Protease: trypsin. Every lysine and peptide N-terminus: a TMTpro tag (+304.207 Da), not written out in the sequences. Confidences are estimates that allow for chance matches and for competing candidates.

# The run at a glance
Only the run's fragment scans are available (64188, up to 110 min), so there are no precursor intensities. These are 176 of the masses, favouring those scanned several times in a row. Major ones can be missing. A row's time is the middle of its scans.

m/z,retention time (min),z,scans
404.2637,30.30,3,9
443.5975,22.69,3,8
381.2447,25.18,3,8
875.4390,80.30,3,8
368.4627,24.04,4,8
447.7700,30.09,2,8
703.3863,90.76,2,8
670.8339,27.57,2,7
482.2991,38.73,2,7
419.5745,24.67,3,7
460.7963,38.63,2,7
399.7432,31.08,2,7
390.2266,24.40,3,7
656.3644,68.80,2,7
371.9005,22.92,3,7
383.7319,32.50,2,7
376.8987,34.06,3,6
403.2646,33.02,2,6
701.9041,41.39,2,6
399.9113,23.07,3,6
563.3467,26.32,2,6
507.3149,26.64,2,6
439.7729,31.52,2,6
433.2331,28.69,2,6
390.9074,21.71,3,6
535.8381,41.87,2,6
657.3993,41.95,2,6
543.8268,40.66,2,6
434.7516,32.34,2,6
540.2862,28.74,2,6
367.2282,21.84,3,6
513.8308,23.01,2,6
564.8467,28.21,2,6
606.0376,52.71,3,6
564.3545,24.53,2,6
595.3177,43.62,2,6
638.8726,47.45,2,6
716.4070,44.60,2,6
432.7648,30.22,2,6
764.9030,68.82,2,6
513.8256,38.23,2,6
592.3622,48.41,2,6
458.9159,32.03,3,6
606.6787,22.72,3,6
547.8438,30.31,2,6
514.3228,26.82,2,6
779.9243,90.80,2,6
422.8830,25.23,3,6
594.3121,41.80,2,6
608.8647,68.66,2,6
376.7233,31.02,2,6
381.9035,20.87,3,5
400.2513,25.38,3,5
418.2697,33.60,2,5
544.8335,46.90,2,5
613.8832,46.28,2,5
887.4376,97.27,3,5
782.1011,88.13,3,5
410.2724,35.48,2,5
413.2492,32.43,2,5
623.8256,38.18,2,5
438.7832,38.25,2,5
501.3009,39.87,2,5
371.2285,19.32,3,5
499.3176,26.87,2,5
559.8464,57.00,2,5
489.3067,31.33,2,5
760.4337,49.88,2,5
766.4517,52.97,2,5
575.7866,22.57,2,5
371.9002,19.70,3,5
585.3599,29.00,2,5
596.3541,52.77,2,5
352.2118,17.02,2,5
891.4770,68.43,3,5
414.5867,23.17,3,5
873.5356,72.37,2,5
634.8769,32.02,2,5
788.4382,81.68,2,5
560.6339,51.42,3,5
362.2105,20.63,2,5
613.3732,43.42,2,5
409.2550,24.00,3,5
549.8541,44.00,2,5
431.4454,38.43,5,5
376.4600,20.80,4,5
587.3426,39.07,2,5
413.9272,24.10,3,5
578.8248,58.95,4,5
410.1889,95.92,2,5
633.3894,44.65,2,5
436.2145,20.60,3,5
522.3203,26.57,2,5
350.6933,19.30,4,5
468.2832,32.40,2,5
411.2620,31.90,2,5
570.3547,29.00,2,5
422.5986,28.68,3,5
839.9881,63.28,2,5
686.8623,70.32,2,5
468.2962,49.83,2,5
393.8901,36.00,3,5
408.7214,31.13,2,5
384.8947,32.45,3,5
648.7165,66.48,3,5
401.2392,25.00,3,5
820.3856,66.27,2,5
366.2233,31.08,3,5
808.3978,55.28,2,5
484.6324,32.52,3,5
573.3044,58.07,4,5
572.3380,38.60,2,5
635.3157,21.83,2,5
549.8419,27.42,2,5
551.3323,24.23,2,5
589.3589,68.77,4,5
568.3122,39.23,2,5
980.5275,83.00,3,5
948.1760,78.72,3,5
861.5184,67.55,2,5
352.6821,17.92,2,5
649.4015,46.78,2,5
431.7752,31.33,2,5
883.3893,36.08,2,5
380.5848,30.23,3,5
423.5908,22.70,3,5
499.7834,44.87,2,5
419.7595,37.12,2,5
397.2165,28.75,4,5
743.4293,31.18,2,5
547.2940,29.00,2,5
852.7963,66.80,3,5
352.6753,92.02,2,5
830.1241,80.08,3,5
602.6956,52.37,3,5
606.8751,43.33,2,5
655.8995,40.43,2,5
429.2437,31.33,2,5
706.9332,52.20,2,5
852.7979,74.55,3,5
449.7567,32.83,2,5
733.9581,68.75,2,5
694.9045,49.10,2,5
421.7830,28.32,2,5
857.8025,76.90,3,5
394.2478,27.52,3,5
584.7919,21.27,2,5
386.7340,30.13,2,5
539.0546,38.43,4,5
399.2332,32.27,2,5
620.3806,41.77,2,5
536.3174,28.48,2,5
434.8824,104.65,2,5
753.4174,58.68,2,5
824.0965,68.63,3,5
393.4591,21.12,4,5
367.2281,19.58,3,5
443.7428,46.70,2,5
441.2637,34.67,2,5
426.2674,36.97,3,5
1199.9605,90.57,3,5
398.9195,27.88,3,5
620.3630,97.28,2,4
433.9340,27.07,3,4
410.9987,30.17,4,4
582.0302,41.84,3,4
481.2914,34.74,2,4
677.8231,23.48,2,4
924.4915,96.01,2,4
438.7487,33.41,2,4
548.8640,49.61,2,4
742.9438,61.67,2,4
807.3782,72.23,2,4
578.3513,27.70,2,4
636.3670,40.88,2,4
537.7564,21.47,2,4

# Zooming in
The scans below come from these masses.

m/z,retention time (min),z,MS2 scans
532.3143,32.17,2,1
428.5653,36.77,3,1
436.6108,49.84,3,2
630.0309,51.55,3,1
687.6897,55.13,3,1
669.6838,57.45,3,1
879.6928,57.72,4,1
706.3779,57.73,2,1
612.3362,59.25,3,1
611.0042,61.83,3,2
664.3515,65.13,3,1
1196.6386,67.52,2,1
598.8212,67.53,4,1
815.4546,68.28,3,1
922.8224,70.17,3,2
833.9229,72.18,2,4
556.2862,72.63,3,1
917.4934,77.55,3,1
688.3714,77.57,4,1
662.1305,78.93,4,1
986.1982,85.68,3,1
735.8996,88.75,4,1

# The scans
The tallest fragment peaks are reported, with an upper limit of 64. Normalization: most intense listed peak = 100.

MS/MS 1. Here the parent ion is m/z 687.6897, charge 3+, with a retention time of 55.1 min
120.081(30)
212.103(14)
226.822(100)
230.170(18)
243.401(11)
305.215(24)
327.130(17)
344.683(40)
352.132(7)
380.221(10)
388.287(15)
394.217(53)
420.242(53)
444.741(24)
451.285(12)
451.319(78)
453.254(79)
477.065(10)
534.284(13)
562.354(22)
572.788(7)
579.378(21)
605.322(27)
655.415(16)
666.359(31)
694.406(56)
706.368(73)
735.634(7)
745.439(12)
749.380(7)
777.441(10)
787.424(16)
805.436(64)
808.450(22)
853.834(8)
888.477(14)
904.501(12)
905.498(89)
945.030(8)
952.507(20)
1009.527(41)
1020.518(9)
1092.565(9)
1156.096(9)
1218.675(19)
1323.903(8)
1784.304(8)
Call: N[Deamidated]GGATVFGM[Oxidation]PNDQK (confidence 99%)
Assigned peaks:
120.081(30) [imm F]
212.103(14) [internal PN]
226.822(100) [unknown]
230.170(18) [unknown]
243.401(11) [unknown]
305.215(24) [cleaved tag]
327.130(17) [internal PND]
344.683(40) [unknown]
352.132(7) [internal FGM[Oxidation]]
380.221(10) [unknown]
388.287(15) [unknown]
394.217(53) [unknown]
420.242(53) [b1]
444.741(24) [y5-NH3^2]
451.285(12) [unknown]
451.319(78) [y1]
453.254(79) [y5^2]
477.065(10) [unknown]
534.284(13) [b3]
562.354(22) [y2-NH3]
572.788(7) [unknown]
579.378(21) [y2]
605.322(27) [b4]
655.415(16) [unknown]
666.359(31) [precursor-CH4SO^3]
694.406(56) [y3]
706.368(73) [b5]
735.634(7) [unknown]
745.439(12) [unknown]
749.380(7) [unknown]
777.441(10) [a6]
787.424(16) [b6-H2O]
805.436(64) [b6]
808.450(22) [y4]
853.834(8) [unknown]
888.477(14) [y5-NH3]
904.501(12) [unknown]
905.498(89) [y5]
945.030(8) [unknown]
952.507(20) [b7]
1009.527(41) [b8]
1020.518(9) [unknown]
1092.565(9) [b9-CH4SO]
1156.096(9) [unknown]
1218.675(19) [unknown]
1323.903(8) [unknown]
1784.304(8) [unknown]

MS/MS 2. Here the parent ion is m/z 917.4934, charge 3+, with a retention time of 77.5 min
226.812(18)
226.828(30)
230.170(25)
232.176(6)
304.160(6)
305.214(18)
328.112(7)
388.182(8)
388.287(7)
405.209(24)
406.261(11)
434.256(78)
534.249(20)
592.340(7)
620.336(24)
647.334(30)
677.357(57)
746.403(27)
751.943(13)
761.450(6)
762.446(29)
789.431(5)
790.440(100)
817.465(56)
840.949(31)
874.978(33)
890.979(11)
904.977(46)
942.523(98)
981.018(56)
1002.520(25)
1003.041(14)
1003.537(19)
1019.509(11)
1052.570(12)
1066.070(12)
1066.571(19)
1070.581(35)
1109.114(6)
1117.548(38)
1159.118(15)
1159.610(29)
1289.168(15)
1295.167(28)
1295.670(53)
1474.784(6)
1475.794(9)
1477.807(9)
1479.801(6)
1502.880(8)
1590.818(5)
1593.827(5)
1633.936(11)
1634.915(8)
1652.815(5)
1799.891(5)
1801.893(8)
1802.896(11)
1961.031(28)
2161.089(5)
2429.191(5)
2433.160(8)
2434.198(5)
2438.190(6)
Call: EWGLPDDMKQPVVIETER (confidence 99%)
Assigned peaks:
226.812(18) [unknown]
226.828(30) [unknown]
230.170(25) [unknown]
232.176(6) [unknown]
304.160(6) [y2]
305.214(18) [cleaved tag]
328.112(7) [internal PDD]
388.182(8) [y3-NH3]
388.287(7) [unknown]
405.209(24) [y3]
406.261(11) [a1]
434.256(78) [b1]
534.249(20) [y4]
592.340(7) [a2]
620.336(24) [b2]
647.334(30) [y5]
677.357(57) [b3]
746.403(27) [y6]
751.943(13) [y10^2]
761.450(6) [unknown]
762.446(29) [a4]
789.431(5) [unknown]
790.440(100) [b4]
817.465(56) [y11^2]
840.949(31) [b9^2]
874.978(33) [y12^2]
890.979(11) [unknown]
904.977(46) [b10^2]
942.523(98) [y8]
981.018(56) [y14^2]
1002.520(25) [b6]
1003.041(14) [b12^2]
1003.537(19) [b12^2 M+1]
1019.509(11) [internal PDDMKQ]
1052.570(12) [b13^2]
1066.070(12) [y16^2]
1066.571(19) [y16^2 M+1]
1070.581(35) [y9]
1109.114(6) [b14^2]
1117.548(38) [b7]
1159.118(15) [y17^2]
1159.610(29) [y17^2 M+1]
1289.168(15) [unknown]
1295.167(28) [unknown]
1295.670(53) [unknown]
1474.784(6) [unknown]
1475.794(9) [unknown]
1477.807(9) [unknown]
1479.801(6) [unknown]
1502.880(8) [y10]
1590.818(5) [unknown]
1593.827(5) [unknown]
1633.936(11) [y11]
1634.915(8) [unknown]
1652.815(5) [unknown]
1799.891(5) [unknown]
1801.893(8) [unknown]
1802.896(11) [unknown]
1961.031(28) [y14]
2161.089(5) [unknown]
2429.191(5) [unknown]
2433.160(8) [unknown]
2434.198(5) [unknown]
2438.190(6) [unknown]

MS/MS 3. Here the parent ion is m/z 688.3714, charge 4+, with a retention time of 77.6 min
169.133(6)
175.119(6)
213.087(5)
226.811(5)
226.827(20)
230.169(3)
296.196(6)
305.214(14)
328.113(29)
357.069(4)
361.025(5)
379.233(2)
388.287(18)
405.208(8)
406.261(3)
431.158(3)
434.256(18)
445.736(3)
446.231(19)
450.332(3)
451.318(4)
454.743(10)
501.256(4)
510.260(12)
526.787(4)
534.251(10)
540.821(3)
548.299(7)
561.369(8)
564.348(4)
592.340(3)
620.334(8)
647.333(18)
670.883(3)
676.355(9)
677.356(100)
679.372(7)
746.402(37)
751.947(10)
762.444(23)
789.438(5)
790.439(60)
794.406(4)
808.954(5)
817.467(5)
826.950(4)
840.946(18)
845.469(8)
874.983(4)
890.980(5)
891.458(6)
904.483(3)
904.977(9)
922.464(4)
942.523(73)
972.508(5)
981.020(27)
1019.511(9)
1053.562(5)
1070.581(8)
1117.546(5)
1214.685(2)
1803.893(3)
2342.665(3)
The same neutral mass as scan 2, in a different charge state and at about the same time. Recurring here: scan 2's y5, y6, y8, y9, y10^2, y11^2, y12^2 and y14^2.
Call: EWGLPDDMKQPVVIETER (confidence 99%)
Assigned peaks:
169.133(6) [unknown]
175.119(6) [y1]
213.087(5) [internal PD]
226.811(5) [unknown]
226.827(20) [unknown]
230.169(3) [unknown]
296.196(6) [internal PVV]
305.214(14) [cleaved tag]
328.113(29) [internal PDD]
357.069(4) [unknown]
361.025(5) [unknown]
379.233(2) [unknown]
388.287(18) [unknown]
405.208(8) [y3]
406.261(3) [a1]
431.158(3) [unknown]
434.256(18) [b1]
445.736(3) [unknown]
446.231(19) [unknown]
450.332(3) [unknown]
451.318(4) [unknown]
454.743(10) [unknown]
501.256(4) [unknown]
510.260(12) [unknown]
526.787(4) [y9-H2O^2]
534.251(10) [y4]
540.821(3) [unknown]
548.299(7) [unknown]
561.369(8) [internal KQ]
564.348(4) [internal MK]
592.340(3) [a2]
620.334(8) [b2]
647.333(18) [y5]
670.883(3) [unknown]
676.355(9) [unknown]
677.356(100) [b3]
679.372(7) [internal DMK]
746.402(37) [y6]
751.947(10) [y10^2]
762.444(23) [a4]
789.438(5) [unknown]
790.439(60) [b4]
794.406(4) [internal DDMK]
808.954(5) [y11-NH3^2]
817.467(5) [y11^2]
826.950(4) [unknown]
840.946(18) [b9^2]
845.469(8) [y7]
874.983(4) [y12^2]
890.980(5) [unknown]
891.458(6) [internal PDDMK]
904.483(3) [unknown]
904.977(9) [b10^2]
922.464(4) [unknown]
942.523(73) [y8]
972.508(5) [y14-NH3^2]
981.020(27) [y14^2]
1019.511(9) [internal PDDMKQ]
1053.562(5) [y9-NH3]
1070.581(8) [y9]
1117.546(5) [b7]
1214.685(2) [unknown]
1803.893(3) [unknown]
2342.665(3) [unknown]

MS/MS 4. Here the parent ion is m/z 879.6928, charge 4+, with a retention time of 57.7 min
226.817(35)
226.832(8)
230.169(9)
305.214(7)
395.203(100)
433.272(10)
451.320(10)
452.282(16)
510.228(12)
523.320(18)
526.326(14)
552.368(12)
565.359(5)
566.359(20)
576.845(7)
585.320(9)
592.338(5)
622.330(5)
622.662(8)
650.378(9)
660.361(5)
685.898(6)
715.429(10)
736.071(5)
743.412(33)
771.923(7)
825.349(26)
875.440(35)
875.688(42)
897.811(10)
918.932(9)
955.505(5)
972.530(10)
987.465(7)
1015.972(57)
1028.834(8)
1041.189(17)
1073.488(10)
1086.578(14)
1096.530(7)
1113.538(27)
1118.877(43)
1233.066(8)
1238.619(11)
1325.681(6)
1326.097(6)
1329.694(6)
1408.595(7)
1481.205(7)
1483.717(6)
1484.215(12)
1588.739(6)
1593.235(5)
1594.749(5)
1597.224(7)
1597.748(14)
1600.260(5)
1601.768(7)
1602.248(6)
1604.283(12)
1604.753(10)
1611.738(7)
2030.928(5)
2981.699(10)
Call: QKGETFADGHGQLLNTNRDWEDGYR (confidence 99%)
Assigned peaks:
226.817(35) [unknown]
226.832(8) [unknown]
230.169(9) [unknown]
305.214(7) [cleaved tag]
395.203(100) [y3]
433.272(10) [b1]
451.320(10) [unknown]
452.282(16) [unknown]
510.228(12) [y4]
523.320(18) [unknown]
526.326(14) [b4^2]
552.368(12) [unknown]
565.359(5) [unknown]
566.359(20) [unknown]
576.845(7) [b5^2]
585.320(9) [unknown]
592.338(5) [unknown]
622.330(5) [b12^3]
622.662(8) [b12^3 M+1]
650.378(9) [b6^2]
660.361(5) [unknown]
685.898(6) [b7^2]
715.429(10) [unknown]
736.071(5) [unknown]
743.412(33) [b8^2]
771.923(7) [b9^2]
825.349(26) [y6]
875.440(35) [precursor-NH3^4]
875.688(42) [precursor-NH3^4 M+1]
897.811(10) [b19^3]
918.932(9) [y15^2]
955.505(5) [unknown]
972.530(10) [unknown]
987.465(7) [y16^2]
1015.972(57) [y17^2]
1028.834(8) [unknown]
1041.189(17) [b22^3]
1073.488(10) [y18^2]
1086.578(14) [unknown]
1096.530(7) [unknown]
1113.538(27) [unknown]
1118.877(43) [unknown]
1233.066(8) [y21^2]
1238.619(11) [unknown]
1325.681(6) [unknown]
1326.097(6) [y23^2]
1329.694(6) [unknown]
1408.595(7) [y11-NH3]
1481.205(7) [unknown]
1483.717(6) [unknown]
1484.215(12) [unknown]
1588.739(6) [unknown]
1593.235(5) [unknown]
1594.749(5) [unknown]
1597.224(7) [unknown]
1597.748(14) [unknown]
1600.260(5) [unknown]
1601.768(7) [unknown]
1602.248(6) [unknown]
1604.283(12) [unknown]
1604.753(10) [unknown]
1611.738(7) [unknown]
2030.928(5) [y17]
2981.699(10) [unknown]

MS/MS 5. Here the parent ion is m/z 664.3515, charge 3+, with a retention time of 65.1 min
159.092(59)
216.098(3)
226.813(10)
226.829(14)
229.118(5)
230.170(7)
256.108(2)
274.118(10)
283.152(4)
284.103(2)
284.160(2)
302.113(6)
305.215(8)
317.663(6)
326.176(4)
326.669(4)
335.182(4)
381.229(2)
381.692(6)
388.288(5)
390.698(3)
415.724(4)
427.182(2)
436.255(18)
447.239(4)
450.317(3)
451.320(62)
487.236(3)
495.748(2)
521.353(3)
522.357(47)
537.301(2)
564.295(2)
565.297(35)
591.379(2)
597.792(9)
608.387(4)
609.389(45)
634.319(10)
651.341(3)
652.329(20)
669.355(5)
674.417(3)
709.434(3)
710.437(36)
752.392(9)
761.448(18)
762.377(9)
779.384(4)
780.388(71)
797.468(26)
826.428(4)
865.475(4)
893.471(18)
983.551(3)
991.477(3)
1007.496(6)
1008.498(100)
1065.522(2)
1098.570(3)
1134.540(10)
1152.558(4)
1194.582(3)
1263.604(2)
Call: MESQIDWSTSAK (confidence 99%)
Assigned peaks:
159.092(59) [imm W]
216.098(3) [internal SQ]
226.813(10) [unknown]
226.829(14) [unknown]
229.118(5) [internal ID]
230.170(7) [unknown]
256.108(2) [internal WS-H2O]
274.118(10) [internal WS]
283.152(4) [unknown]
284.103(2) [unknown]
284.160(2) [unknown]
302.113(6) [internal DW]
305.215(8) [cleaved tag]
317.663(6) [unknown]
326.176(4) [unknown]
326.669(4) [unknown]
335.182(4) [unknown]
381.229(2) [unknown]
381.692(6) [unknown]
388.288(5) [unknown]
390.698(3) [unknown]
415.724(4) [unknown]
427.182(2) [unknown]
436.255(18) [b1]
447.239(4) [unknown]
450.317(3) [unknown]
451.320(62) [y1]
487.236(3) [unknown]
495.748(2) [unknown]
521.353(3) [unknown]
522.357(47) [y2]
537.301(2) [a2]
564.295(2) [unknown]
565.297(35) [b2]
591.379(2) [y3-H2O]
597.792(9) [unknown]
608.387(4) [unknown]
609.389(45) [y3]
634.319(10) [b3-H2O]
651.341(3) [unknown]
652.329(20) [b3]
669.355(5) [unknown]
674.417(3) [unknown]
709.434(3) [unknown]
710.437(36) [y4]
752.392(9) [a4]
761.448(18) [unknown]
762.377(9) [b4-H2O]
779.384(4) [unknown]
780.388(71) [b4]
797.468(26) [y5]
826.428(4) [unknown]
865.475(4) [a5]
893.471(18) [b5]
983.551(3) [y6]
991.477(3) [b6-NH3]
1007.496(6) [unknown]
1008.498(100) [b6]
1065.522(2) [unknown]
1098.570(3) [y7]
1134.540(10) [unknown]
1152.558(4) [unknown]
1194.582(3) [b7]
1263.604(2) [b8-H2O]

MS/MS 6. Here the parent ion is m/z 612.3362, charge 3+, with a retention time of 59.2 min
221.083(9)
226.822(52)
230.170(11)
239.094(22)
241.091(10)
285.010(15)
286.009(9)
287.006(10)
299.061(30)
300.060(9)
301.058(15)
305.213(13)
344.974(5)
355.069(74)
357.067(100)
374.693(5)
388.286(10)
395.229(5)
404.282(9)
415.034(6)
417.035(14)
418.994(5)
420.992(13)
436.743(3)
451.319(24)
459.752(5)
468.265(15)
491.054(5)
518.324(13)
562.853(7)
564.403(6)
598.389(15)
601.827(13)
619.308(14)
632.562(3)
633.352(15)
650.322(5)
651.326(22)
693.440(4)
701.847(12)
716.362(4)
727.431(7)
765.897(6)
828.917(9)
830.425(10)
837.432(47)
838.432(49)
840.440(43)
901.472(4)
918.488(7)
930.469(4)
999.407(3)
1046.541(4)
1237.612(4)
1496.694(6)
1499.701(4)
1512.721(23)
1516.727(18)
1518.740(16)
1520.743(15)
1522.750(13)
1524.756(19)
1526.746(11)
Call: VNDREW[Trp->Kynurenin]EFK (confidence 40%)
Assigned peaks:
221.083(9) [unknown]
226.822(52) [unknown]
230.170(11) [unknown]
239.094(22) [unknown]
241.091(10) [unknown]
285.010(15) [unknown]
286.009(9) [unknown]
287.006(10) [unknown]
299.061(30) [unknown]
300.060(9) [unknown]
301.058(15) [unknown]
305.213(13) [cleaved tag]
344.974(5) [unknown]
355.069(74) [unknown]
357.067(100) [unknown]
374.693(5) [unknown]
388.286(10) [unknown]
395.229(5) [b4^2]
404.282(9) [b1]
415.034(6) [unknown]
417.035(14) [unknown]
418.994(5) [unknown]
420.992(13) [unknown]
436.743(3) [unknown]
451.319(24) [y1]
459.752(5) [b5^2]
468.265(15) [unknown]
491.054(5) [unknown]
518.324(13) [b2]
562.853(7) [unknown]
564.403(6) [unknown]
598.389(15) [y2]
601.827(13) [y6^2]
619.308(14) [b7^2]
632.562(3) [unknown]
633.352(15) [b3]
650.322(5) [unknown]
651.326(22) [unknown]
693.440(4) [unknown]
701.847(12) [unknown]
716.362(4) [y8^2]
727.431(7) [y3]
765.897(6) [unknown]
828.917(9) [unknown]
830.425(10) [unknown]
837.432(47) [unknown]
838.432(49) [unknown]
840.440(43) [unknown]
901.472(4) [b5-NH3]
918.488(7) [b5]
930.469(4) [unknown]
999.407(3) [unknown]
1046.541(4) [y5]
1237.612(4) [b7]
1496.694(6) [unknown]
1499.701(4) [unknown]
1512.721(23) [unknown]
1516.727(18) [unknown]
1518.740(16) [unknown]
1520.743(15) [unknown]
1522.750(13) [unknown]
1524.756(19) [unknown]
1526.746(11) [unknown]

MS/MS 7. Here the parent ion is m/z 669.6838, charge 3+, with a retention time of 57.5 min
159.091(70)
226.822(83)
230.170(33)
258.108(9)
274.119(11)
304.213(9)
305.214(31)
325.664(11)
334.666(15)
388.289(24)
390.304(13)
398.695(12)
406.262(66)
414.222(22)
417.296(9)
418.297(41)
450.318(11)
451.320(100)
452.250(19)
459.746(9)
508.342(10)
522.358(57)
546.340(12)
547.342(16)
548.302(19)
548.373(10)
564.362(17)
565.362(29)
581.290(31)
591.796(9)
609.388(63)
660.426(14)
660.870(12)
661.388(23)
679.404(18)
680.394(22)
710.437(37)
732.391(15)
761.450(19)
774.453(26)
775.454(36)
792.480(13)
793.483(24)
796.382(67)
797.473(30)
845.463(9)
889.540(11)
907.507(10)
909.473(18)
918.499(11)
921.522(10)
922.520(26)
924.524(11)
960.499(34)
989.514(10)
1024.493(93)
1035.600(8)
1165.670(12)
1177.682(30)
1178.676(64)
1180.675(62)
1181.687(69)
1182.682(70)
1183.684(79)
Against scan 5, the neutral mass is about 16.00 Da heavier. The peaks in common include scan 5's y1, y2, y3, y4 and y5. Shifted by that mass: that scan's b1 to 452.25, b2 to 581.29, b4 to 796.38, b5 to 909.47, b6 to 1024.49.
Call: M[Oxidation]ESQIDWSTSAK (confidence 99%)
Assigned peaks:
159.091(70) [imm W]
226.822(83) [unknown]
230.170(33) [unknown]
258.108(9) [unknown]
274.119(11) [unknown]
304.213(9) [unknown]
305.214(31) [cleaved tag]
325.664(11) [unknown]
334.666(15) [unknown]
388.289(24) [unknown]
390.304(13) [unknown]
398.695(12) [unknown]
406.262(66) [unknown]
414.222(22) [unknown]
417.296(9) [unknown]
418.297(41) [unknown]
450.318(11) [unknown]
451.320(100) [y1]
452.250(19) [b1]
459.746(9) [unknown]
508.342(10) [unknown]
522.358(57) [y2]
546.340(12) [unknown]
547.342(16) [unknown]
548.302(19) [unknown]
548.373(10) [unknown]
564.362(17) [unknown]
565.362(29) [unknown]
581.290(31) [b2]
591.796(9) [unknown]
609.388(63) [y3]
660.426(14) [unknown]
660.870(12) [unknown]
661.388(23) [unknown]
679.404(18) [unknown]
680.394(22) [unknown]
710.437(37) [y4]
732.391(15) [unknown]
761.450(19) [unknown]
774.453(26) [unknown]
775.454(36) [unknown]
792.480(13) [unknown]
793.483(24) [unknown]
796.382(67) [b4]
797.473(30) [y5]
845.463(9) [b5-CH4SO]
889.540(11) [unknown]
907.507(10) [unknown]
909.473(18) [b5]
918.499(11) [unknown]
921.522(10) [unknown]
922.520(26) [unknown]
924.524(11) [unknown]
960.499(34) [b6-CH4SO]
989.514(10) [unknown]
1024.493(93) [b6]
1035.600(8) [unknown]
1165.670(12) [unknown]
1177.682(30) [unknown]
1178.676(64) [unknown]
1180.675(62) [unknown]
1181.687(69) [unknown]
1182.682(70) [unknown]
1183.684(79) [unknown]

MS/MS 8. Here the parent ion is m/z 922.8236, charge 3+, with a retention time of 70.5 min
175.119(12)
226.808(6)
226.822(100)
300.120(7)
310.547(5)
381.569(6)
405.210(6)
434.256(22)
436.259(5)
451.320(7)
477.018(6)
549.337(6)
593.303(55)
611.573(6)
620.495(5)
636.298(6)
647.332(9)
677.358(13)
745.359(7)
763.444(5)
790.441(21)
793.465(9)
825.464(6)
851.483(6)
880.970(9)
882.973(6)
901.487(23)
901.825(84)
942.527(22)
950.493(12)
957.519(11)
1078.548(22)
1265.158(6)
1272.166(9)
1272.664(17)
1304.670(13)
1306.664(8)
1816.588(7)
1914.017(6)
Relative to scan 2, the neutral mass is about 15.99 Da heavier. The peaks in common include that scan's b1, b3, b4, y3, y5 and y8. Shifted by that mass, divided by the ion's charge: scan 2's y11^2 to 825.46, y12^2 to 882.97.
Call: EWGLPDDM[Oxidation]KQPVVIETER (confidence 99%)
Assigned peaks:
175.119(12) [y1]
226.808(6) [unknown]
226.822(100) [unknown]
300.120(7) [unknown]
310.547(5) [unknown]
381.569(6) [unknown]
405.210(6) [y3]
434.256(22) [b1]
436.259(5) [unknown]
451.320(7) [unknown]
477.018(6) [unknown]
549.337(6) [unknown]
593.303(55) [unknown]
611.573(6) [unknown]
620.495(5) [unknown]
636.298(6) [unknown]
647.332(9) [y5]
677.358(13) [b3]
745.359(7) [unknown]
763.444(5) [unknown]
790.441(21) [b4]
793.465(9) [y11-CH4SO^2]
825.464(6) [y11^2]
851.483(6) [unknown]
880.970(9) [unknown]
882.973(6) [y12^2]
901.487(23) [precursor-CH4SO^3]
901.825(84) [unknown]
942.527(22) [y8]
950.493(12) [unknown]
957.519(11) [unknown]
1078.548(22) [unknown]
1265.158(6) [unknown]
1272.166(9) [unknown]
1272.664(17) [unknown]
1304.670(13) [unknown]
1306.664(8) [unknown]
1816.588(7) [unknown]
1914.017(6) [unknown]

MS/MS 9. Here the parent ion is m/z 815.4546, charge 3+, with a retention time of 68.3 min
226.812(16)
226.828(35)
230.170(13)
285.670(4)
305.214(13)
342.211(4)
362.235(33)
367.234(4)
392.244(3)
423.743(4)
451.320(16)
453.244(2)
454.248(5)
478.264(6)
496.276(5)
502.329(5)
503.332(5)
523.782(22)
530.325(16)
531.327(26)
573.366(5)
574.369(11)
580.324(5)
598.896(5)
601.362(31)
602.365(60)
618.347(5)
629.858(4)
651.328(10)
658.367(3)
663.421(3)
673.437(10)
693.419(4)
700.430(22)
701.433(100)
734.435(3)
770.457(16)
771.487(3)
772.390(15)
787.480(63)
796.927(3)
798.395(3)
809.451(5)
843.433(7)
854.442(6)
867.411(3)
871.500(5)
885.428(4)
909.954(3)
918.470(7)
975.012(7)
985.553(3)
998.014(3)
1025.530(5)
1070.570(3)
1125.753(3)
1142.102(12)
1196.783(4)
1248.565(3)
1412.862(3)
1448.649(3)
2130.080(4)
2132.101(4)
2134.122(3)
Call: SSGDFSFSEAELKK (confidence 90%)
Assigned peaks:
226.812(16) [unknown]
226.828(35) [unknown]
230.170(13) [unknown]
285.670(4) [unknown]
305.214(13) [cleaved tag]
342.211(4) [unknown]
362.235(33) [unknown]
367.234(4) [unknown]
392.244(3) [b1]
423.743(4) [unknown]
451.320(16) [y1]
453.244(2) [unknown]
454.248(5) [unknown]
478.264(6) [unknown]
496.276(5) [unknown]
502.329(5) [unknown]
503.332(5) [unknown]
523.782(22) [unknown]
530.325(16) [unknown]
531.327(26) [unknown]
573.366(5) [unknown]
574.369(11) [unknown]
580.324(5) [unknown]
598.896(5) [y5^2]
601.362(31) [unknown]
602.365(60) [unknown]
618.347(5) [unknown]
629.858(4) [unknown]
651.328(10) [b4]
658.367(3) [unknown]
663.421(3) [y6^2]
673.437(10) [unknown]
693.419(4) [unknown]
700.430(22) [unknown]
701.433(100) [unknown]
734.435(3) [unknown]
770.457(16) [unknown]
771.487(3) [unknown]
772.390(15) [unknown]
787.480(63) [unknown]
796.927(3) [unknown]
798.395(3) [b5]
809.451(5) [precursor-H2O^3]
843.433(7) [unknown]
854.442(6) [unknown]
867.411(3) [b6-H2O]
871.500(5) [unknown]
885.428(4) [b6]
909.954(3) [unknown]
918.470(7) [unknown]
975.012(7) [unknown]
985.553(3) [unknown]
998.014(3) [unknown]
1025.530(5) [unknown]
1070.570(3) [unknown]
1125.753(3) [y4]
1142.102(12) [unknown]
1196.783(4) [y5]
1248.565(3) [b9]
1412.862(3) [y7]
1448.649(3) [b11]
2130.080(4) [unknown]
2132.101(4) [unknown]
2134.122(3) [unknown]

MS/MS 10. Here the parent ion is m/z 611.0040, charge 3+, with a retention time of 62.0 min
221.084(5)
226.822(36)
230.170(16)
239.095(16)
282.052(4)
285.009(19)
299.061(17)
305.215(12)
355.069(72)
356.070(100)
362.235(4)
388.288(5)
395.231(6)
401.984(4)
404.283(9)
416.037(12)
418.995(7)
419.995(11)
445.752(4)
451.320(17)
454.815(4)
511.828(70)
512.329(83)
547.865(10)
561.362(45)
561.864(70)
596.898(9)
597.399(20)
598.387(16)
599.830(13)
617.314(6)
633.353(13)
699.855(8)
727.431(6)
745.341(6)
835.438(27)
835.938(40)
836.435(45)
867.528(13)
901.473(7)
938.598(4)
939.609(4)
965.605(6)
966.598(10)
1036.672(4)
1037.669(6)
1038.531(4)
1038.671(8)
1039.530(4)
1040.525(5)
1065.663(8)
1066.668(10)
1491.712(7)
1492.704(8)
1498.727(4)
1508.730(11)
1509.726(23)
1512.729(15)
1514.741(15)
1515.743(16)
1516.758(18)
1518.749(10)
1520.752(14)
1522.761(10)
Call: VNDREWEFK (confidence 90%)
Assigned peaks:
221.084(5) [unknown]
226.822(36) [unknown]
230.170(16) [unknown]
239.095(16) [unknown]
282.052(4) [unknown]
285.009(19) [unknown]
299.061(17) [unknown]
305.215(12) [cleaved tag]
355.069(72) [unknown]
356.070(100) [unknown]
362.235(4) [unknown]
388.288(5) [unknown]
395.231(6) [b4^2]
401.984(4) [unknown]
404.283(9) [b1]
416.037(12) [unknown]
418.995(7) [unknown]
419.995(11) [unknown]
445.752(4) [unknown]
451.320(17) [y1]
454.815(4) [unknown]
511.828(70) [unknown]
512.329(83) [unknown]
547.865(10) [unknown]
561.362(45) [unknown]
561.864(70) [unknown]
596.898(9) [unknown]
597.399(20) [unknown]
598.387(16) [y2]
599.830(13) [y6^2]
617.314(6) [b7^2]
633.353(13) [b3]
699.855(8) [unknown]
727.431(6) [y3]
745.341(6) [unknown]
835.438(27) [unknown]
835.938(40) [unknown]
836.435(45) [unknown]
867.528(13) [unknown]
901.473(7) [b5-NH3]
938.598(4) [unknown]
939.609(4) [unknown]
965.605(6) [unknown]
966.598(10) [unknown]
1036.672(4) [unknown]
1037.669(6) [unknown]
1038.531(4) [unknown]
1038.671(8) [unknown]
1039.530(4) [unknown]
1040.525(5) [unknown]
1065.663(8) [unknown]
1066.668(10) [unknown]
1491.712(7) [unknown]
1492.704(8) [unknown]
1498.727(4) [unknown]
1508.730(11) [unknown]
1509.726(23) [unknown]
1512.729(15) [unknown]
1514.741(15) [unknown]
1515.743(16) [unknown]
1516.758(18) [unknown]
1518.749(10) [unknown]
1520.752(14) [unknown]
1522.761(10) [unknown]

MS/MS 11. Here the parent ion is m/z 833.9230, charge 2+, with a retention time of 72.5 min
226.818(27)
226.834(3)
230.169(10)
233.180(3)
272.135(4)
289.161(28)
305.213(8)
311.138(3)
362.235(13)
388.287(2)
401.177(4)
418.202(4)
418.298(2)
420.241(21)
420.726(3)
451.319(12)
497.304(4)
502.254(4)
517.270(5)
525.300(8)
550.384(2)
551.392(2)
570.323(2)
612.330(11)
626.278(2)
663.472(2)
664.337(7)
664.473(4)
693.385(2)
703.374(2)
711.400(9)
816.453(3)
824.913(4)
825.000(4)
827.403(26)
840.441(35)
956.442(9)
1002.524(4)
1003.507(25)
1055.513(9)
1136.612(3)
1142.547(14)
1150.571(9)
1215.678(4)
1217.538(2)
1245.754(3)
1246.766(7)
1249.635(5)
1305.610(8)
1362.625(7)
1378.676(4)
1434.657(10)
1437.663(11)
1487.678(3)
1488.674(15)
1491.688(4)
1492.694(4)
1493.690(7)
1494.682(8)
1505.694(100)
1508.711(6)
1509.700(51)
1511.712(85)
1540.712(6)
Call: GYSVEYFVEGGR (confidence 99%)
Assigned peaks:
226.818(27) [unknown]
226.834(3) [unknown]
230.169(10) [unknown]
233.180(3) [unknown]
272.135(4) [y3-NH3]
289.161(28) [y3]
305.213(8) [cleaved tag]
311.138(3) [unknown]
362.235(13) [b1]
388.287(2) [unknown]
401.177(4) [y4-NH3]
418.202(4) [y4]
418.298(2) [unknown]
420.241(21) [unknown]
420.726(3) [unknown]
451.319(12) [unknown]
497.304(4) [a2]
502.254(4) [unknown]
517.270(5) [y5]
525.300(8) [b2]
550.384(2) [unknown]
551.392(2) [unknown]
570.323(2) [unknown]
612.330(11) [b3]
626.278(2) [unknown]
663.472(2) [unknown]
664.337(7) [y6]
664.473(4) [unknown]
693.385(2) [b4-H2O]
703.374(2) [unknown]
711.400(9) [b4]
816.453(3) [unknown]
824.913(4) [precursor-H2O^2]
825.000(4) [unknown]
827.403(26) [y7]
840.441(35) [b5]
956.442(9) [y8]
1002.524(4) [unknown]
1003.507(25) [b6]
1055.513(9) [y9]
1136.612(3) [unknown]
1142.547(14) [y10]
1150.571(9) [b7]
1215.678(4) [unknown]
1217.538(2) [unknown]
1245.754(3) [unknown]
1246.766(7) [unknown]
1249.635(5) [b8]
1305.610(8) [y11]
1362.625(7) [unknown]
1378.676(4) [b9]
1434.657(10) [unknown]
1437.663(11) [unknown]
1487.678(3) [unknown]
1488.674(15) [unknown]
1491.688(4) [unknown]
1492.694(4) [unknown]
1493.690(7) [unknown]
1494.682(8) [unknown]
1505.694(100) [unknown]
1508.711(6) [unknown]
1509.700(51) [unknown]
1511.712(85) [unknown]
1540.712(6) [unknown]

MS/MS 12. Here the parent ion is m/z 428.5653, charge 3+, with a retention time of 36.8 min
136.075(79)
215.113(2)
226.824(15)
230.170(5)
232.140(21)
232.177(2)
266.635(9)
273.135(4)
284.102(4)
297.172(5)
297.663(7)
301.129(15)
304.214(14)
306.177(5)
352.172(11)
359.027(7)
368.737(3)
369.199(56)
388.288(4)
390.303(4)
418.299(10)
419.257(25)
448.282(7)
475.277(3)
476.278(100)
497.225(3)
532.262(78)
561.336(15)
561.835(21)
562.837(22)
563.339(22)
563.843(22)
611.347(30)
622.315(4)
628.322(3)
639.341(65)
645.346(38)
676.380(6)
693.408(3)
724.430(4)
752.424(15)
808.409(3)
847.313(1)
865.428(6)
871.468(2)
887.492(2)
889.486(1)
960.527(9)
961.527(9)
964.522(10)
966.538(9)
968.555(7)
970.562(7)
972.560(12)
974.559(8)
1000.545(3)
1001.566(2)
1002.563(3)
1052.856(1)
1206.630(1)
Call: NGYLYHGR (confidence 99%)
Assigned peaks:
136.075(79) [imm Y]
215.113(2) [y2-NH3]
226.824(15) [unknown]
230.170(5) [unknown]
232.140(21) [y2]
232.177(2) [unknown]
266.635(9) [y4^2]
273.135(4) [internal YH-CO]
284.102(4) [unknown]
297.172(5) [unknown]
297.663(7) [unknown]
301.129(15) [internal YH]
304.214(14) [unknown]
306.177(5) [unknown]
352.172(11) [y3-NH3]
359.027(7) [unknown]
368.737(3) [unknown]
369.199(56) [y3]
388.288(4) [unknown]
390.303(4) [unknown]
418.299(10) [unknown]
419.257(25) [b1]
448.282(7) [a2]
475.277(3) [unknown]
476.278(100) [b2]
497.225(3) [unknown]
532.262(78) [y4]
561.336(15) [unknown]
561.835(21) [unknown]
562.837(22) [unknown]
563.339(22) [unknown]
563.843(22) [unknown]
611.347(30) [a3]
622.315(4) [b3-NH3]
628.322(3) [y5-NH3]
639.341(65) [b3]
645.346(38) [y5]
676.380(6) [unknown]
693.408(3) [unknown]
724.430(4) [a4]
752.424(15) [b4]
808.409(3) [y6]
847.313(1) [unknown]
865.428(6) [y7]
871.468(2) [unknown]
887.492(2) [unknown]
889.486(1) [unknown]
960.527(9) [unknown]
961.527(9) [unknown]
964.522(10) [unknown]
966.538(9) [unknown]
968.555(7) [unknown]
970.562(7) [unknown]
972.560(12) [unknown]
974.559(8) [unknown]
1000.545(3) [unknown]
1001.566(2) [unknown]
1002.563(3) [unknown]
1052.856(1) [unknown]
1206.630(1) [unknown]

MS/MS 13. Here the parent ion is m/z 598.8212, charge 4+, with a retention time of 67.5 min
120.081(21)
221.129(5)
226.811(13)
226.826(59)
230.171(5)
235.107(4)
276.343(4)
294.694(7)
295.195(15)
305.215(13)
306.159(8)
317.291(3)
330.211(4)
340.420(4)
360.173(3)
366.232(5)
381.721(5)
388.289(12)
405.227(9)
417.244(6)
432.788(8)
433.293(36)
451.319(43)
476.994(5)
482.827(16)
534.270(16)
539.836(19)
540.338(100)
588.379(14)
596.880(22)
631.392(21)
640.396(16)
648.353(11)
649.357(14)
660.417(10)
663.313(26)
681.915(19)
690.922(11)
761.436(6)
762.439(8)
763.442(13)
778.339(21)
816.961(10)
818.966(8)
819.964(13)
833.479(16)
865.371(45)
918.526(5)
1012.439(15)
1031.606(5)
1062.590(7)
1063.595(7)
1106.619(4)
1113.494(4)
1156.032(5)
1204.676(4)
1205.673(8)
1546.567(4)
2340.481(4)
Call: QKVDLSTFSDEEVMR (confidence 99%)
Assigned peaks:
120.081(21) [imm F]
221.129(5) [unknown]
226.811(13) [unknown]
226.826(59) [unknown]
230.171(5) [unknown]
235.107(4) [internal FS]
276.343(4) [unknown]
294.694(7) [unknown]
295.195(15) [unknown]
305.215(13) [cleaved tag]
306.159(8) [y2]
317.291(3) [unknown]
330.211(4) [unknown]
340.420(4) [unknown]
360.173(3) [unknown]
366.232(5) [unknown]
381.721(5) [unknown]
388.289(12) [unknown]
405.227(9) [y3]
417.244(6) [unknown]
432.788(8) [unknown]
433.293(36) [b2^2]
451.319(43) [unknown]
476.994(5) [unknown]
482.827(16) [b3^2]
534.270(16) [y4]
539.836(19) [unknown]
540.338(100) [b4^2]
588.379(14) [unknown]
596.880(22) [b5^2]
631.392(21) [b6-H2O^2]
640.396(16) [b6^2]
648.353(11) [unknown]
649.357(14) [unknown]
660.417(10) [unknown]
663.313(26) [y5]
681.915(19) [b7-H2O^2]
690.922(11) [b7^2]
761.436(6) [unknown]
762.439(8) [unknown]
763.442(13) [unknown]
778.339(21) [y6]
816.961(10) [unknown]
818.966(8) [unknown]
819.964(13) [unknown]
833.479(16) [unknown]
865.371(45) [y7]
918.526(5) [unknown]
1012.439(15) [y8]
1031.606(5) [unknown]
1062.590(7) [unknown]
1063.595(7) [unknown]
1106.619(4) [unknown]
1113.494(4) [y9]
1156.032(5) [unknown]
1204.676(4) [unknown]
1205.673(8) [unknown]
1546.567(4) [unknown]
2340.481(4) [unknown]

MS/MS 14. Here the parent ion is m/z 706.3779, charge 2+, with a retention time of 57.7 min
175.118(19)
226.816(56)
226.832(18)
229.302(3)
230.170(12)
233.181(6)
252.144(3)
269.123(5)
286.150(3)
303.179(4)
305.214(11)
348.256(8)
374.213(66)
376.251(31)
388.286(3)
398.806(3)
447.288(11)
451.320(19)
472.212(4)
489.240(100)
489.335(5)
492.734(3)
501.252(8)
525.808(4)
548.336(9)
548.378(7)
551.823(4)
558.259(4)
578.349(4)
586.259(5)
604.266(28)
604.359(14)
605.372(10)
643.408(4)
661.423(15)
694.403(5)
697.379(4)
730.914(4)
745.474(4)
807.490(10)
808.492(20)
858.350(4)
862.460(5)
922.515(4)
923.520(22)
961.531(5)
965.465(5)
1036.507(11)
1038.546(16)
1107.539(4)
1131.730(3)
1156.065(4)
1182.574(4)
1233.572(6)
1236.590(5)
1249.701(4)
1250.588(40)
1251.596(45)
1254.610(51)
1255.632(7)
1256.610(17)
Call: AATLFN[Deamidated]DAQR (confidence 99%)
Assigned peaks:
175.118(19) [y1]
226.816(56) [unknown]
226.832(18) [unknown]
229.302(3) [unknown]
230.170(12) [unknown]
233.181(6) [unknown]
252.144(3) [unknown]
269.123(5) [unknown]
286.150(3) [y2-NH3]
303.179(4) [y2]
305.214(11) [cleaved tag]
348.256(8) [a1]
374.213(66) [y3]
376.251(31) [b1]
388.286(3) [unknown]
398.806(3) [unknown]
447.288(11) [b2]
451.320(19) [unknown]
472.212(4) [y4-NH3]
489.240(100) [y4]
489.335(5) [unknown]
492.734(3) [unknown]
501.252(8) [unknown]
525.808(4) [unknown]
548.336(9) [b3]
548.378(7) [unknown]
551.823(4) [unknown]
558.259(4) [unknown]
578.349(4) [unknown]
586.259(5) [y5-H2O]
604.266(28) [y5]
604.359(14) [unknown]
605.372(10) [unknown]
643.408(4) [b4-H2O]
661.423(15) [b4]
694.403(5) [unknown]
697.379(4) [precursor-H2O^2]
730.914(4) [unknown]
745.474(4) [unknown]
807.490(10) [unknown]
808.492(20) [b5]
858.350(4) [unknown]
862.460(5) [unknown]
922.515(4) [unknown]
923.520(22) [b6]
961.531(5) [unknown]
965.465(5) [y8]
1036.507(11) [y9]
1038.546(16) [b7]
1107.539(4) [unknown]
1131.730(3) [unknown]
1156.065(4) [unknown]
1182.574(4) [unknown]
1233.572(6) [unknown]
1236.590(5) [unknown]
1249.701(4) [unknown]
1250.588(40) [unknown]
1251.596(45) [unknown]
1254.610(51) [unknown]
1255.632(7) [unknown]
1256.610(17) [unknown]

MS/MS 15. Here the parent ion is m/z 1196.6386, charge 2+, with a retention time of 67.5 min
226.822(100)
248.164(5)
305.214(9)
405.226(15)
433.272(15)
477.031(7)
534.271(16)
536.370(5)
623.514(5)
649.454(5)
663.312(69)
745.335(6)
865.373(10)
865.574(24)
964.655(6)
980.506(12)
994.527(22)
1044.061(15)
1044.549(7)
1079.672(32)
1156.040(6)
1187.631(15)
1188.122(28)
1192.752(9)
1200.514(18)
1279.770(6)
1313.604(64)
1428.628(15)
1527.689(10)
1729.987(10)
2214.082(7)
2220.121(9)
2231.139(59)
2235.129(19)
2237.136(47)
Same neutral mass as scan 13, in a different charge state and at about the same time. Recurring here: scan 13's y3, y4, y5 and y7.
Call: QKVDLSTFSDEEVMR (confidence 99%)
Assigned peaks:
226.822(100) [unknown]
248.164(5) [unknown]
305.214(9) [cleaved tag]
405.226(15) [y3]
433.272(15) [b1]
477.031(7) [unknown]
534.271(16) [y4]
536.370(5) [unknown]
623.514(5) [unknown]
649.454(5) [unknown]
663.312(69) [y5]
745.335(6) [unknown]
865.373(10) [y7]
865.574(24) [b2]
964.655(6) [unknown]
980.506(12) [y14^2]
994.527(22) [b12^2]
1044.061(15) [b13^2]
1044.549(7) [unknown]
1079.672(32) [b4]
1156.040(6) [unknown]
1187.631(15) [precursor-H2O^2]
1188.122(28) [precursor-NH3^2]
1192.752(9) [b5]
1200.514(18) [y10]
1279.770(6) [unknown]
1313.604(64) [y11]
1428.628(15) [y12]
1527.689(10) [y13]
1729.987(10) [unknown]
2214.082(7) [unknown]
2220.121(9) [unknown]
2231.139(59) [unknown]
2235.129(19) [unknown]
2237.136(47) [unknown]

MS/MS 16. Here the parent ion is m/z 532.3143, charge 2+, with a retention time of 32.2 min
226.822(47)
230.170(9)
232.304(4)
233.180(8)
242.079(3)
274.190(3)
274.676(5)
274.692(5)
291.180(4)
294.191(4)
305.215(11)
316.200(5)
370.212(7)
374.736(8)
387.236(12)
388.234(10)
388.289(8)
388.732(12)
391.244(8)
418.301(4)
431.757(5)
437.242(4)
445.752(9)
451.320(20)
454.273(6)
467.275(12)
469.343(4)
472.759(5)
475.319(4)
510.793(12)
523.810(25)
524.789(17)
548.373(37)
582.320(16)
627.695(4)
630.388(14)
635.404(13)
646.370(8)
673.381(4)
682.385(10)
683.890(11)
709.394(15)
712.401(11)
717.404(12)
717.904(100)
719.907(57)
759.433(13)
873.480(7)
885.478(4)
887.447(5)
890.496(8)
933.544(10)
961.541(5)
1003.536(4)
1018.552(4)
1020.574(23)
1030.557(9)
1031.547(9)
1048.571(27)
Call: no peptide assigned

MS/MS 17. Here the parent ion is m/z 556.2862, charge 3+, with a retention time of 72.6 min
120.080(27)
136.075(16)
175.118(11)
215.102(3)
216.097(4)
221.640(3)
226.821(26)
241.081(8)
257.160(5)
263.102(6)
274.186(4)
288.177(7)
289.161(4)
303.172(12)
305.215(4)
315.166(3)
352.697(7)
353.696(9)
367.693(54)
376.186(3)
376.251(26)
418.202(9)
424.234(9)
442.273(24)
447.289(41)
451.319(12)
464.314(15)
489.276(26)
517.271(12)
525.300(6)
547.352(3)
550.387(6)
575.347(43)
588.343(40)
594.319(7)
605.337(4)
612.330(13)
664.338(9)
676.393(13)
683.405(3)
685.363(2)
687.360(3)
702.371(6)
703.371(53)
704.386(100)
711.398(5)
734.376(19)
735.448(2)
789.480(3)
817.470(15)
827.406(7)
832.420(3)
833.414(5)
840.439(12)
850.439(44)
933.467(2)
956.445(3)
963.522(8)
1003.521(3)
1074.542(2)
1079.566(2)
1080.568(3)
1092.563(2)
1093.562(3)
Same neutral mass as scan 11, in a different charge state and at about the same time. Shared peaks include that scan's b4, b5, y3, y4, y5, y6, y7 and y8.
Call: GYSVEYFVEGGR (confidence 99%)
Assigned peaks:
120.080(27) [imm F]
136.075(16) [imm Y]
175.118(11) [y1]
215.102(3) [unknown]
216.097(4) [unknown]
221.640(3) [unknown]
226.821(26) [unknown]
241.081(8) [unknown]
257.160(5) [unknown]
263.102(6) [unknown]
274.186(4) [unknown]
288.177(7) [unknown]
289.161(4) [y3]
303.172(12) [unknown]
305.215(4) [cleaved tag]
315.166(3) [unknown]
352.697(7) [unknown]
353.696(9) [unknown]
367.693(54) [unknown]
376.186(3) [unknown]
376.251(26) [unknown]
418.202(9) [y4]
424.234(9) [unknown]
442.273(24) [unknown]
447.289(41) [unknown]
451.319(12) [unknown]
464.314(15) [unknown]
489.276(26) [unknown]
517.271(12) [y5]
525.300(6) [b2]
547.352(3) [unknown]
550.387(6) [unknown]
575.347(43) [unknown]
588.343(40) [unknown]
594.319(7) [b3-H2O]
605.337(4) [unknown]
612.330(13) [b3]
664.338(9) [y6]
676.393(13) [unknown]
683.405(3) [a4]
685.363(2) [unknown]
687.360(3) [unknown]
702.371(6) [unknown]
703.371(53) [unknown]
704.386(100) [unknown]
711.398(5) [b4]
734.376(19) [unknown]
735.448(2) [unknown]
789.480(3) [unknown]
817.470(15) [unknown]
827.406(7) [y7]
832.420(3) [unknown]
833.414(5) [unknown]
840.439(12) [b5]
850.439(44) [unknown]
933.467(2) [unknown]
956.445(3) [y8]
963.522(8) [unknown]
1003.521(3) [unknown]
1074.542(2) [unknown]
1079.566(2) [unknown]
1080.568(3) [unknown]
1092.563(2) [unknown]
1093.562(3) [unknown]

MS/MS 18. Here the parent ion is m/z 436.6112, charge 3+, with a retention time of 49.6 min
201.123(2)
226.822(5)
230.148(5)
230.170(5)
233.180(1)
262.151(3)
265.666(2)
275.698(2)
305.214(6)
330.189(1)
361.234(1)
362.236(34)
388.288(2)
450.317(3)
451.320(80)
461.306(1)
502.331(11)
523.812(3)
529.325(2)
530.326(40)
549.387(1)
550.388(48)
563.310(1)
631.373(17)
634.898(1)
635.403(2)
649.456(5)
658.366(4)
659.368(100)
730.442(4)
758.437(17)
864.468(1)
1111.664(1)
Call: GPAEVVK (confidence 99%)
Assigned peaks:
201.123(2) [unknown]
226.822(5) [unknown]
230.148(5) [unknown]
230.170(5) [unknown]
233.180(1) [unknown]
262.151(3) [unknown]
265.666(2) [unknown]
275.698(2) [y2^2]
305.214(6) [cleaved tag]
330.189(1) [unknown]
361.234(1) [unknown]
362.236(34) [b1]
388.288(2) [unknown]
450.317(3) [unknown]
451.320(80) [y1]
461.306(1) [unknown]
502.331(11) [a3]
523.812(3) [unknown]
529.325(2) [unknown]
530.326(40) [b3]
549.387(1) [unknown]
550.388(48) [y2]
563.310(1) [unknown]
631.373(17) [a4]
634.898(1) [unknown]
635.403(2) [unknown]
649.456(5) [y3]
658.366(4) [unknown]
659.368(100) [b4]
730.442(4) [a5]
758.437(17) [b5]
864.468(1) [unknown]
1111.664(1) [unknown]

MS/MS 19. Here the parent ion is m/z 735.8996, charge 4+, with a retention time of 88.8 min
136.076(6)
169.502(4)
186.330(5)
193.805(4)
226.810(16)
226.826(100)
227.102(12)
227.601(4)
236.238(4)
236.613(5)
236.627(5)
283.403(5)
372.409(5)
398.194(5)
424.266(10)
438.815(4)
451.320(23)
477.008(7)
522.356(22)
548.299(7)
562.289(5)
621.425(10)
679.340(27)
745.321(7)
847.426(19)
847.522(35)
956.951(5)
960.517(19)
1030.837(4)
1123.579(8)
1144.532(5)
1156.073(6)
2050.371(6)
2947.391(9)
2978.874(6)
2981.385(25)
Call: DQMPALYEGSEITGALLPEVAK (confidence 90%)
Assigned peaks:
136.076(6) [imm Y]
169.502(4) [unknown]
186.330(5) [unknown]
193.805(4) [unknown]
226.810(16) [unknown]
226.826(100) [unknown]
227.102(12) [internal PE]
227.601(4) [unknown]
236.238(4) [unknown]
236.613(5) [unknown]
236.627(5) [unknown]
283.403(5) [unknown]
372.409(5) [unknown]
398.194(5) [unknown]
424.266(10) [y5^2]
438.815(4) [unknown]
451.320(23) [y1]
477.008(7) [unknown]
522.356(22) [y2]
548.299(7) [b2]
562.289(5) [unknown]
621.425(10) [y3]
679.340(27) [b3]
745.321(7) [unknown]
847.426(19) [b5]
847.522(35) [y5]
956.951(5) [unknown]
960.517(19) [b6]
1030.837(4) [unknown]
1123.579(8) [b7]
1144.532(5) [unknown]
1156.073(6) [unknown]
2050.371(6) [unknown]
2947.391(9) [unknown]
2978.874(6) [unknown]
2981.385(25) [unknown]

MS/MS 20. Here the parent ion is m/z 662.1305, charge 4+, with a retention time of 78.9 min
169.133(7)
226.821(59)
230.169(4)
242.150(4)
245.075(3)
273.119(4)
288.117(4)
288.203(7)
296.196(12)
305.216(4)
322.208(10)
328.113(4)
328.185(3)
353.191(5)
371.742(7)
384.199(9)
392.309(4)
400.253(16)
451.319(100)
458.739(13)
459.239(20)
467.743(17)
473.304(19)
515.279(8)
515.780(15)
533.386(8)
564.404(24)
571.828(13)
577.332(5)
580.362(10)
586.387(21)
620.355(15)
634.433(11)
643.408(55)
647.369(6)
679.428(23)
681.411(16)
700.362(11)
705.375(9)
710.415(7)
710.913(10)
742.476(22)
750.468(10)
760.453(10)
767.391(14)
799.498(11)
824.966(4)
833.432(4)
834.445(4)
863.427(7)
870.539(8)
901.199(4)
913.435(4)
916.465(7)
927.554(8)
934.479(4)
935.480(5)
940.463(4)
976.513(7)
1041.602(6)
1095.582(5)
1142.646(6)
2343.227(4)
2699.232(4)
Call: PAIGVGAGNTPVVIDETADIK (confidence 99%)
Assigned peaks:
169.133(7) [unknown]
226.821(59) [unknown]
230.169(4) [unknown]
242.150(4) [internal AIG]
245.075(3) [internal DE]
273.119(4) [internal GNT]
288.117(4) [internal TAD]
288.203(7) [unknown]
296.196(12) [internal PVV]
305.216(4) [cleaved tag]
322.208(10) [unknown]
328.113(4) [unknown]
328.185(3) [internal VID]
353.191(5) [unknown]
371.742(7) [unknown]
384.199(9) [unknown]
392.309(4) [unknown]
400.253(16) [unknown]
451.319(100) [y1]
458.739(13) [unknown]
459.239(20) [unknown]
467.743(17) [unknown]
473.304(19) [b2]
515.279(8) [unknown]
515.780(15) [unknown]
533.386(8) [unknown]
564.404(24) [y2]
571.828(13) [unknown]
577.332(5) [unknown]
580.362(10) [unknown]
586.387(21) [b3]
620.355(15) [unknown]
634.433(11) [unknown]
643.408(55) [b4]
647.369(6) [unknown]
679.428(23) [y3]
681.411(16) [unknown]
700.362(11) [unknown]
705.375(9) [unknown]
710.415(7) [unknown]
710.913(10) [unknown]
742.476(22) [b5]
750.468(10) [y4]
760.453(10) [unknown]
767.391(14) [unknown]
799.498(11) [b6]
824.966(4) [unknown]
833.432(4) [unknown]
834.445(4) [unknown]
863.427(7) [unknown]
870.539(8) [b7]
901.199(4) [unknown]
913.435(4) [unknown]
916.465(7) [unknown]
927.554(8) [b8]
934.479(4) [unknown]
935.480(5) [unknown]
940.463(4) [unknown]
976.513(7) [unknown]
1041.602(6) [b9]
1095.582(5) [y7]
1142.646(6) [b10]
2343.227(4) [unknown]
2699.232(4) [unknown]

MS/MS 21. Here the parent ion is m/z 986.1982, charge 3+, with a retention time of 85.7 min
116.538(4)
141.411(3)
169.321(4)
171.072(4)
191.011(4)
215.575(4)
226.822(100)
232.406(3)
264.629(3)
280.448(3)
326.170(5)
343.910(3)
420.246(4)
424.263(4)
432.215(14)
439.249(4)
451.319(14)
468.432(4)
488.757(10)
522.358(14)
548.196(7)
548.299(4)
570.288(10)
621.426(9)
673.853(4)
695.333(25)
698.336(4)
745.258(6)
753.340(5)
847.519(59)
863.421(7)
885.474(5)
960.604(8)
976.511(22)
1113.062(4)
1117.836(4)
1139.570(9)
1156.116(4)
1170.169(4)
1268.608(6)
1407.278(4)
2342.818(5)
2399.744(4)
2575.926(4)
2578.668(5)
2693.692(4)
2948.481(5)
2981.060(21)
Against scan 19, this peptide measures about 16.00 Da heavier. Shared peaks include that scan's b2, y1, y2, y3, y5 and y5^2. Shifted by that mass: scan 19's b3 to 695.33, b5 to 863.42, b6 to 976.51, b7 to 1139.57.
Call: DQM[Oxidation]PALYEGSEITGALLPEVAK (confidence 99%)
Assigned peaks:
116.538(4) [unknown]
141.411(3) [unknown]
169.321(4) [unknown]
171.072(4) [unknown]
191.011(4) [unknown]
215.575(4) [unknown]
226.822(100) [unknown]
232.406(3) [unknown]
264.629(3) [unknown]
280.448(3) [unknown]
326.170(5) [internal PEV]
343.910(3) [unknown]
420.246(4) [unknown]
424.263(4) [y5^2]
432.215(14) [unknown]
439.249(4) [unknown]
451.319(14) [y1]
468.432(4) [unknown]
488.757(10) [unknown]
522.358(14) [y2]
548.196(7) [unknown]
548.299(4) [b2]
570.288(10) [unknown]
621.426(9) [y3]
673.853(4) [unknown]
695.333(25) [b3]
698.336(4) [unknown]
745.258(6) [unknown]
753.340(5) [unknown]
847.519(59) [y5]
863.421(7) [b5]
885.474(5) [unknown]
960.604(8) [y6]
976.511(22) [b6]
1113.062(4) [unknown]
1117.836(4) [unknown]
1139.570(9) [b7]
1156.116(4) [unknown]
1170.169(4) [unknown]
1268.608(6) [b8]
1407.278(4) [unknown]
2342.818(5) [unknown]
2399.744(4) [unknown]
2575.926(4) [unknown]
2578.668(5) [unknown]
2693.692(4) [unknown]
2948.481(5) [unknown]
2981.060(21) [unknown]

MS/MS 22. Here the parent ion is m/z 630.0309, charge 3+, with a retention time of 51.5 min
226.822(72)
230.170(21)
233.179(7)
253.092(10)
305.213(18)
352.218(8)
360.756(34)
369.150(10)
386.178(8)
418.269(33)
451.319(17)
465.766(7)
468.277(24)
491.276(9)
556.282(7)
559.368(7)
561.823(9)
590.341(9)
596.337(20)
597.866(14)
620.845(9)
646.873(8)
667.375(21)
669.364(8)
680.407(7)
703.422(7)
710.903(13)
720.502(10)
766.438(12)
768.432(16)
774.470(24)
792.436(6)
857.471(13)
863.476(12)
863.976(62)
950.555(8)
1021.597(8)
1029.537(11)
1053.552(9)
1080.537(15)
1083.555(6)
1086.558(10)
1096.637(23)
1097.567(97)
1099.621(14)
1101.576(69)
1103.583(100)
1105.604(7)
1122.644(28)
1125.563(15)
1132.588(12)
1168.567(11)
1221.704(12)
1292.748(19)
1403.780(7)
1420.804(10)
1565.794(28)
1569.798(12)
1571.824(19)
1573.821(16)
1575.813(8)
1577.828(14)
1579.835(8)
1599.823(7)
Call: YQAVTADDIKR (confidence 99%)
Assigned peaks:
226.822(72) [unknown]
230.170(21) [unknown]
233.179(7) [unknown]
253.092(10) [unknown]
305.213(18) [cleaved tag]
352.218(8) [unknown]
360.756(34) [y3^2]
369.150(10) [unknown]
386.178(8) [unknown]
418.269(33) [y4^2]
451.319(17) [unknown]
465.766(7) [unknown]
468.277(24) [b1]
491.276(9) [unknown]
556.282(7) [unknown]
559.368(7) [unknown]
561.823(9) [y7^2]
590.341(9) [unknown]
596.337(20) [b2]
597.866(14) [unknown]
620.845(9) [unknown]
646.873(8) [y9^2]
667.375(21) [b3]
669.364(8) [unknown]
680.407(7) [unknown]
703.422(7) [unknown]
710.903(13) [y10^2]
720.502(10) [y3]
766.438(12) [b4]
768.432(16) [unknown]
774.470(24) [unknown]
792.436(6) [unknown]
857.471(13) [b10^2]
863.476(12) [unknown]
863.976(62) [unknown]
950.555(8) [y5]
1021.597(8) [y6]
1029.537(11) [unknown]
1053.552(9) [b7]
1080.537(15) [unknown]
1083.555(6) [unknown]
1086.558(10) [unknown]
1096.637(23) [unknown]
1097.567(97) [unknown]
1099.621(14) [unknown]
1101.576(69) [unknown]
1103.583(100) [unknown]
1105.604(7) [y7-NH3]
1122.644(28) [y7]
1125.563(15) [unknown]
1132.588(12) [unknown]
1168.567(11) [b8]
1221.704(12) [y8]
1292.748(19) [y9]
1403.780(7) [y10-NH3]
1420.804(10) [y10]
1565.794(28) [unknown]
1569.798(12) [unknown]
1571.824(19) [unknown]
1573.821(16) [unknown]
1575.813(8) [unknown]
1577.828(14) [unknown]
1579.835(8) [unknown]
1599.823(7) [unknown]

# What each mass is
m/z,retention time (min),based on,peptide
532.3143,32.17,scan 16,unassigned
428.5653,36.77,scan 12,NGYLYHGR
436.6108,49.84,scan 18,GPAEVVK
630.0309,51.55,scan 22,YQAVTADDIKR
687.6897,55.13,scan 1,N[Deamidated]GGATVFGM[Oxidation]PNDQK
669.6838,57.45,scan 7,M[Oxidation]ESQIDWSTSAK
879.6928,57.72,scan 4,QKGETFADGHGQLLNTNRDWEDGYR
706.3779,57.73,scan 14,AATLFN[Deamidated]DAQR
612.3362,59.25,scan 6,VNDREW[Trp->Kynurenin]EFK (only a guess)
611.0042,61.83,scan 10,VNDREWEFK
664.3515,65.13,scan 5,MESQIDWSTSAK
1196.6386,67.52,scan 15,QKVDLSTFSDEEVMR
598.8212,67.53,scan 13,QKVDLSTFSDEEVMR
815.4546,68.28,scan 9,SSGDFSFSEAELKK
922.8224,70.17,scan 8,EWGLPDDM[Oxidation]KQPVVIETER
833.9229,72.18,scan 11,GYSVEYFVEGGR
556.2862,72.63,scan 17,GYSVEYFVEGGR
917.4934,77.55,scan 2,EWGLPDDMKQPVVIETER
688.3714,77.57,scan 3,EWGLPDDMKQPVVIETER
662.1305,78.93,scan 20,PAIGVGAGNTPVVIDETADIK
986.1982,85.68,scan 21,DQM[Oxidation]PALYEGSEITGALLPEVAK
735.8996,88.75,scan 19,DQMPALYEGSEITGALLPEVAK